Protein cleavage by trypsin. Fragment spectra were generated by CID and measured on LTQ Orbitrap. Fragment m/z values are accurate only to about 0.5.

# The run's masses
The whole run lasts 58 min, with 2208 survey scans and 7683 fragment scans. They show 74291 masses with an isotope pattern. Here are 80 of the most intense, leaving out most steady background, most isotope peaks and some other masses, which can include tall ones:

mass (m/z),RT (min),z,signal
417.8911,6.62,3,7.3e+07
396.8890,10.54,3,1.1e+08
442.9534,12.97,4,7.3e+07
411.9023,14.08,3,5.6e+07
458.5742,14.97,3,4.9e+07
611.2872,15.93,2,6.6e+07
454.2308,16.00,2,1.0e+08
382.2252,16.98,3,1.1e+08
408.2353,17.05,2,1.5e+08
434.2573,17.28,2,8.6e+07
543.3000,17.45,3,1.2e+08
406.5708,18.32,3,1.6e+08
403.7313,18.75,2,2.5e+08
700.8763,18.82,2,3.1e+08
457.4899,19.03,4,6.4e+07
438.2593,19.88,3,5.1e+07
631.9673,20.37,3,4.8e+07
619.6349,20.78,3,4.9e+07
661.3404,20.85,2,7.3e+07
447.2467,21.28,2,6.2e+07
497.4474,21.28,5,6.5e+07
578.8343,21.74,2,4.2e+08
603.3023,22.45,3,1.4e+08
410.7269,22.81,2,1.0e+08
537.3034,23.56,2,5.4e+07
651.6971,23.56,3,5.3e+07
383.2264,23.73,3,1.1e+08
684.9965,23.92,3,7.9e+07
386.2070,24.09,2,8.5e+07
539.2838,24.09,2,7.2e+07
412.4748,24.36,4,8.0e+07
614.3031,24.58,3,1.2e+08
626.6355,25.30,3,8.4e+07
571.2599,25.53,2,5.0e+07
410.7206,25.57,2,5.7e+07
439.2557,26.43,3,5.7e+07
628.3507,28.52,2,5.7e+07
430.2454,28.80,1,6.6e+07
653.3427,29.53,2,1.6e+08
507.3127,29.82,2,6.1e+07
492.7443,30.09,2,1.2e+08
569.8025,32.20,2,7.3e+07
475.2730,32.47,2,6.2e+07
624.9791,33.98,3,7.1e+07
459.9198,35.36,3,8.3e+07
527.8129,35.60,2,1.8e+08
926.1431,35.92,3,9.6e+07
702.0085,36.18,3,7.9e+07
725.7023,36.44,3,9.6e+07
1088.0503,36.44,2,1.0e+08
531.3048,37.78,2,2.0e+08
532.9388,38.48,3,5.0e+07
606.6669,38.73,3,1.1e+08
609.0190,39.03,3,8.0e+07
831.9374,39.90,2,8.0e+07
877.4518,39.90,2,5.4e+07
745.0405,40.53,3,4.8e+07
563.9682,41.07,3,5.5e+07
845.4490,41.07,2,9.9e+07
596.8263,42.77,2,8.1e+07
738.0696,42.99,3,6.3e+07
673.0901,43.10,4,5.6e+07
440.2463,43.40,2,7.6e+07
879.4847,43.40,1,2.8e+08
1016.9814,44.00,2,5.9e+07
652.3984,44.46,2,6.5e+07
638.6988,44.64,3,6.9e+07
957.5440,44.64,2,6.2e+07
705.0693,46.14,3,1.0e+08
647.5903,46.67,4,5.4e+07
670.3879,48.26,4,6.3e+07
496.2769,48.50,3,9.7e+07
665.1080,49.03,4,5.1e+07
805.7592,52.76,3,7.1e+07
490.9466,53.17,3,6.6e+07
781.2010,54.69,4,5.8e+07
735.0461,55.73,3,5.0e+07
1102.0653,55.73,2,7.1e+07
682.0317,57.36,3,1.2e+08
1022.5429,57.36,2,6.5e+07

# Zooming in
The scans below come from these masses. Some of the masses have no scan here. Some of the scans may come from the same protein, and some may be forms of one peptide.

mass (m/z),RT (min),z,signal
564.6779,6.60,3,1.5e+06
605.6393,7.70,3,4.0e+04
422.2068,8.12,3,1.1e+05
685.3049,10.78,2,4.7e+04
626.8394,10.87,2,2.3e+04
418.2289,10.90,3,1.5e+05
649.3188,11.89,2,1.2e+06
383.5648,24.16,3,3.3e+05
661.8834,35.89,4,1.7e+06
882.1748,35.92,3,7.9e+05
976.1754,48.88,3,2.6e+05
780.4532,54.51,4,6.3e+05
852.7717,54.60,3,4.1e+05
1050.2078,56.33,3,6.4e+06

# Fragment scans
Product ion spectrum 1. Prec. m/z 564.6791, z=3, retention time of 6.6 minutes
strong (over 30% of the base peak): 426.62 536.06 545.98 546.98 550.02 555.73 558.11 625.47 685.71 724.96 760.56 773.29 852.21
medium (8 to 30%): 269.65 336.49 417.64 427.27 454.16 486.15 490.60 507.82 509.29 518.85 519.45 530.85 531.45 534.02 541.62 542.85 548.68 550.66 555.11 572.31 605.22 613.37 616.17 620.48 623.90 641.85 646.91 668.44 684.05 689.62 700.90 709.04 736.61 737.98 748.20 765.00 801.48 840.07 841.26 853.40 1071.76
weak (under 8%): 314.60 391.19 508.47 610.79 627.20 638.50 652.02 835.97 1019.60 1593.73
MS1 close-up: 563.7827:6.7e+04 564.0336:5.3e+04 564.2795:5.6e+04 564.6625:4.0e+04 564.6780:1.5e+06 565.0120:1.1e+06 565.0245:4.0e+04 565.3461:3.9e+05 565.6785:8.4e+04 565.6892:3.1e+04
Peak identities:
| m/z | ion |
|---|---|
| 760.56 | y16^2 |
| 625.47 | y13^2 |
| 724.96 | y15^2 or b16^2 |
| 689.62 | y14^2 or b15^2 |
| 613.37 | y6 |
| 541.62 | y11^2 |
| 531.45 | b12-18^2 or y17^3 |
| 417.64 | y13^3 |
Best candidate: TAAAKPAAKPATKVAAKP [0.60]

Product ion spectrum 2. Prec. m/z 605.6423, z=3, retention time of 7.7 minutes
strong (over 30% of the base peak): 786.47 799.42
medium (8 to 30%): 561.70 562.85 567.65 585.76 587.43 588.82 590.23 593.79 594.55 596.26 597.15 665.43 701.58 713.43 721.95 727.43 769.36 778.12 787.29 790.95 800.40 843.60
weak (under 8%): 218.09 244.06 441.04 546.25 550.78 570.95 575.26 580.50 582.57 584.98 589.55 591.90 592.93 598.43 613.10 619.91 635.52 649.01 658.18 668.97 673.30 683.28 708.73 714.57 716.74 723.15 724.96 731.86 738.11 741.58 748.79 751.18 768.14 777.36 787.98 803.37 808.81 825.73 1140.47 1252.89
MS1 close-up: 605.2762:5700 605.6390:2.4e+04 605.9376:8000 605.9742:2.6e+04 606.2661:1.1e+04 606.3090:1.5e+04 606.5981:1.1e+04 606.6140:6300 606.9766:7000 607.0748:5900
Peak identities:
| m/z | ion |
|---|---|
| 799.42 | b13^2 |
| 786.47 | y13^2 |
| 567.65 | y14^3 |
| 665.43 | y11^2 |
| 721.95 | y12^2 |
| 570.95 | b9^2 |
| 244.06 | b2 |
| 546.25 | y5 |
| 218.09 | y2 |
| 635.52 | b10^2 |
| 1140.47 | b9 |
| 803.37 | y7 |
Best candidate: DQELNRQQQEKAEAK [0.99]

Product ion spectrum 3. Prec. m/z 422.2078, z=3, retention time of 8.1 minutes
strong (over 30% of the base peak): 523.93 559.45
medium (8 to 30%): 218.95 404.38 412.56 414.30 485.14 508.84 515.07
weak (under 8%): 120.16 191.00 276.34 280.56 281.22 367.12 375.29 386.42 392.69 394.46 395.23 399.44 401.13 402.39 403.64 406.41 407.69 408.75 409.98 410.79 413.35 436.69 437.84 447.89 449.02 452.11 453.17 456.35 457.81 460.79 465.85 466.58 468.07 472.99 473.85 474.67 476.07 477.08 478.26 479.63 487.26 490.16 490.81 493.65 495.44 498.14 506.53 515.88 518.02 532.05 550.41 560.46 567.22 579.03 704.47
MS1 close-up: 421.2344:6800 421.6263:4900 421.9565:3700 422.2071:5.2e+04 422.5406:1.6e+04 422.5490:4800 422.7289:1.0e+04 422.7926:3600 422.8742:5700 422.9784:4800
Peak identities:
| m/z | ion |
|---|---|
| 523.93 | y9^2 |
| 559.45 | y10^2 |
| 218.95 | b2 |
| 404.38 | y3 |
| 191.00 | a2 |
Best candidate: FAARN[Deamidated]GDQQTR [0.95]

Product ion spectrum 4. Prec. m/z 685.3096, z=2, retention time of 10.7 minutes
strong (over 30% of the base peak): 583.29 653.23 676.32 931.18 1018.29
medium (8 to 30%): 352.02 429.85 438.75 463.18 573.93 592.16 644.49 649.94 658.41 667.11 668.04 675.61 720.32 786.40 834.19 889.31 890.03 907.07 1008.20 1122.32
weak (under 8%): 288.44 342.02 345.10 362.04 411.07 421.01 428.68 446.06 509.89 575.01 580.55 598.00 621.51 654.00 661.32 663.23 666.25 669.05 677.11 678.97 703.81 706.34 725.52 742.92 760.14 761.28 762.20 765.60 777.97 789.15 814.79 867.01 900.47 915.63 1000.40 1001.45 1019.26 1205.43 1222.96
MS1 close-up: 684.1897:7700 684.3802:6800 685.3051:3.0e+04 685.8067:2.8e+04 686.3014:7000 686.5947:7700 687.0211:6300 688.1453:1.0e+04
Peak identities:
| m/z | ion |
|---|---|
| 676.32 | parent-18^2 |
| 931.18 | y8 |
| 583.29 | y10^2 |
| 907.07 | b8 |
| 592.16 | y5 |
| 438.75 | b4 |
| 463.18 | y4 |
| 834.19 | y7 |
| 649.94 | b6 |
| 1122.32 | b10 |
| 890.03 | b8-17 |
| 1008.20 | b9 |
| 720.32 | y6 |
| 889.31 | b8-18 |
| 421.01 | b4-18 |
| 777.97 | b7 |
| 760.14 | b7-18 |
| 345.10 | y3-17 |
| 362.04 | y3 |
| 446.06 | y4-17 |
| 411.07 | a4 |
Best candidate: FGM[Dioxidation]APNQETNTK [0.90]

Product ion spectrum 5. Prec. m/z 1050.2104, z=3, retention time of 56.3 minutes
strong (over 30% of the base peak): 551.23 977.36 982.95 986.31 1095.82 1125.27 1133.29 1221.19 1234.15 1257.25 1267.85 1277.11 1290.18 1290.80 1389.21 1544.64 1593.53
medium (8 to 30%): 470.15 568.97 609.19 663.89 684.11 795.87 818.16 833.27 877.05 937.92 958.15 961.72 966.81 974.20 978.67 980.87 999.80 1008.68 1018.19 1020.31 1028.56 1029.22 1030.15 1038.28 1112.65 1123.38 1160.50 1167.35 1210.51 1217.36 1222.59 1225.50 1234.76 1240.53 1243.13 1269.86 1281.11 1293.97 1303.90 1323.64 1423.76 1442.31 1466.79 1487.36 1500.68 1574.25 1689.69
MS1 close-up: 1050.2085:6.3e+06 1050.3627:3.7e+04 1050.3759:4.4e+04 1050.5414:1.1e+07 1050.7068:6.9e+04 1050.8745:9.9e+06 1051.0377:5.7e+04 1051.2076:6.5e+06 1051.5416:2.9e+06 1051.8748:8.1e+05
Peak identities: nothing assigned
Best candidate: unassigned

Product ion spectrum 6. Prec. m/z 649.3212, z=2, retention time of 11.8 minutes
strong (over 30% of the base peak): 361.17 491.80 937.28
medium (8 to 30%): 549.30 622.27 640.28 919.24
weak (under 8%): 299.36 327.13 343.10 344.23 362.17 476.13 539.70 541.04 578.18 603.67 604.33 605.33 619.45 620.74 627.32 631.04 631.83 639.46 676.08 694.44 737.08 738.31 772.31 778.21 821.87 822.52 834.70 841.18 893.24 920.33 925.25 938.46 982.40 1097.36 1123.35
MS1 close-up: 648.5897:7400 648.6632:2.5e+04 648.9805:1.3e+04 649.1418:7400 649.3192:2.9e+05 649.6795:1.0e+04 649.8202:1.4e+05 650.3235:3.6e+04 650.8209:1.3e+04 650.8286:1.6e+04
Peak identities:
| m/z | ion |
|---|---|
| 937.28 | y8 or b8 |
| 361.17 | y3 or b3 |
| 919.24 | b8-18 |
| 640.28 | parent-18^2 |
| 604.33 | b5 |
| 694.44 | y6 |
| 605.33 | b5 M+1 |
Best candidate: M[Oxidation]NVENHPVVSR [0.65]

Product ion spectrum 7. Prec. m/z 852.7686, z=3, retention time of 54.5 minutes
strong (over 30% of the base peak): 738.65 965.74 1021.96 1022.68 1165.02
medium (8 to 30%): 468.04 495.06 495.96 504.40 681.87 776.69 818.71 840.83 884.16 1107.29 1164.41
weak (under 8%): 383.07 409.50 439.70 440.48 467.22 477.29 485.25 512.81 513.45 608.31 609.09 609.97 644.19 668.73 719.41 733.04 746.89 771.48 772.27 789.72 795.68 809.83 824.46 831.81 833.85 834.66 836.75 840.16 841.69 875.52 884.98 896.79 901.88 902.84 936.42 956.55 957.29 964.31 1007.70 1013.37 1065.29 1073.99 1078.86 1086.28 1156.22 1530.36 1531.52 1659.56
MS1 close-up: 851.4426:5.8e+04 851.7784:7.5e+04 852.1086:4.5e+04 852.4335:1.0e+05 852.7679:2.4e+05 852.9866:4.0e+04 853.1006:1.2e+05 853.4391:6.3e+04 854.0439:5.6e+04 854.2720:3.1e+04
Peak identities:
| m/z | ion |
|---|---|
| 965.74 | y16^2 |
| 1021.96 | y17^2 |
| 1165.02 | y20^2 |
| 738.65 | y19^3 |
| 818.71 | y14^2 |
| 1107.29 | y19^2 |
| 884.16 | y15^2 |
| 504.40 | y8^2 |
| 495.06 | b5-18 |
| 776.69 | y20^3 |
| 681.87 | y17^3 |
| 771.48 | b7-18 |
| 1078.86 | y18^2 |
| 439.70 | y7^2 |
| 608.31 | b6-18 |
| 956.55 | y16-18^2 |
| 733.04 | y12^2 |
| 513.45 | b5 |
| 1073.99 | b19^2 |
Best candidate: QVDGIIYMGNKITDELRAEFSR at M+1 [0.90]

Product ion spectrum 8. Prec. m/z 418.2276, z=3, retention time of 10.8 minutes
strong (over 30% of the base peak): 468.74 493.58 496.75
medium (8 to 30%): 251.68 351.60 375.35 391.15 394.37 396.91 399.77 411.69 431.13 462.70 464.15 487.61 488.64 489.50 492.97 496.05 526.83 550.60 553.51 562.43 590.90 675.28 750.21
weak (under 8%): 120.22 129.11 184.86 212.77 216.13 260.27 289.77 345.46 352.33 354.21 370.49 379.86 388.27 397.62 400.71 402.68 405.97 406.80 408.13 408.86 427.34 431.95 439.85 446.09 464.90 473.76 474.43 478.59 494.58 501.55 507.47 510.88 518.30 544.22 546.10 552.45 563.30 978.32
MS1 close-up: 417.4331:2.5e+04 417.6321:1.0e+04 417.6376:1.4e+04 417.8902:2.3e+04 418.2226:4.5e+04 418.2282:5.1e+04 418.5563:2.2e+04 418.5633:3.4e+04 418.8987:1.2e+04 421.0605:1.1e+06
Peak identities:
| m/z | ion |
|---|---|
| 468.74 | b8^2 |
| 496.75 | y9^2 |
| 553.51 | y10^2 |
| 750.21 | b6 or y7 |
| 129.11 | y1-18 |
| 260.27 | y2 |
Best candidate: FLELSC[Carbamidomethyl]VSGIK [0.98]

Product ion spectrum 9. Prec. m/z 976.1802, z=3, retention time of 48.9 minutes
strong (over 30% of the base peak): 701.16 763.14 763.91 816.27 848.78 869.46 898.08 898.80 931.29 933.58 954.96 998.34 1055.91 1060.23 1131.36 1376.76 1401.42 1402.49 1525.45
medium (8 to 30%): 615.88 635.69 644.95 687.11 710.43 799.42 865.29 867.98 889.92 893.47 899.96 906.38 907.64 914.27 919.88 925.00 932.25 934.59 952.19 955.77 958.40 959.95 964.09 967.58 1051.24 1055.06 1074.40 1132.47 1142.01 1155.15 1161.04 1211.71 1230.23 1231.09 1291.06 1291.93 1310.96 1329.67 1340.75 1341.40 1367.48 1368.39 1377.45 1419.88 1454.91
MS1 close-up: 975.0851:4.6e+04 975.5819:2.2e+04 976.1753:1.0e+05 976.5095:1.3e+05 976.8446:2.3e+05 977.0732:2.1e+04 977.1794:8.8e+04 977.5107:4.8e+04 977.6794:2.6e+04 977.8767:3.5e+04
Peak identities:
| m/z | ion |
|---|---|
| 933.58 | b18^2 |
| 1060.23 | y10 |
| 931.29 | y9 |
| 701.16 | b6-17 |
| 1131.36 | y11 |
| 898.08 | b17^2 |
| 998.34 | b19^2 or y20^2 |
| 925.00 | b18-18^2 |
| 687.11 | y14^2 |
| 893.47 | y26^3 |
| 914.27 | b8-18 or y9-17 |
| 1132.47 | y11 M+1 |
Best candidate: FTTRPDTLMGATYVAVAAEHHLAALAAK [0.40]; WSFVPAKQGDVAQDGWVSVPIDFKIH [0.20]
The fragments do not clearly separate these candidates.

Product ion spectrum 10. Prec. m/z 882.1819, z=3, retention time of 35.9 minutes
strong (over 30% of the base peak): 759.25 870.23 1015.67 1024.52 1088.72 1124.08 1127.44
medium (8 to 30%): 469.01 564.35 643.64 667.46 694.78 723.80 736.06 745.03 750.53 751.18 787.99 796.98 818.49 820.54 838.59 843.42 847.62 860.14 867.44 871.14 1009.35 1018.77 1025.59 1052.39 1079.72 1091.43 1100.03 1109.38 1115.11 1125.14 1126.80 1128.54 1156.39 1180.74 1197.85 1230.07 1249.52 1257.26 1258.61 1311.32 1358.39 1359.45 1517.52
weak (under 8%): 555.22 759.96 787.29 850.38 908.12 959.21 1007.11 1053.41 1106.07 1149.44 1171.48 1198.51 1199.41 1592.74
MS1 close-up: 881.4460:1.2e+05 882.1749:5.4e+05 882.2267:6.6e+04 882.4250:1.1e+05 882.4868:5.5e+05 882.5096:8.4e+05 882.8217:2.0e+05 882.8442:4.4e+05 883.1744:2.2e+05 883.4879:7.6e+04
Peak identities:
| m/z | ion |
|---|---|
| 1127.44 | y12 |
| 759.25 | b14^2 |
| 1517.52 | b14 |
| 745.03 | y8 |
| 843.42 | b16^2 |
| 1128.54 | y12 M+1 |
| 564.35 | y12^2 |
| 667.46 | b12^2 |
| 1311.32 | y14 |
| 1249.52 | b25^2 |
| 1109.38 | y22^2 or y12-18 |
| 723.80 | b13^2 |
| 1198.51 | y13 |
| 959.21 | y10 |
| 1007.11 | b19^2 |
| 1199.41 | y13 M+1 |
Best candidate: TILVIAEHDNKVLAPATLNTVAAAAK [0.90]

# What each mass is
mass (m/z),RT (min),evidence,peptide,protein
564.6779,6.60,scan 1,TAAAKPAAKPATKVAAKP (uncertain),-
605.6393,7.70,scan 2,DQELNRQQQEKAEAK,-
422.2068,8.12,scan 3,FAARN[Deamidated]GDQQTR,-
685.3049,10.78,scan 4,FGM[Dioxidation]APNQETNTK,-
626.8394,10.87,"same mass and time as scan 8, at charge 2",FLELSC[Carbamidomethyl]VSGIK,-
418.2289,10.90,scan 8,FLELSC[Carbamidomethyl]VSGIK,-
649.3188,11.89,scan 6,M[Oxidation]NVENHPVVSR (uncertain),-
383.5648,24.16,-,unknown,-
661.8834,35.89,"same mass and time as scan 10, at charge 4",TILVIAEHDNKVLAPATLNTVAAAAK,-
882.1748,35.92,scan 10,TILVIAEHDNKVLAPATLNTVAAAAK,-
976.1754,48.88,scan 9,FTTRPDTLMGATYVAVAAEHHLAALAAK (only a guess),-
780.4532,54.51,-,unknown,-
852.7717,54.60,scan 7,QVDGIIYMGNKITDELRAEFSR at M+1,Catabolite control protein A (A0A2T5IKK2)
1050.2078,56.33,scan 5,unknown,-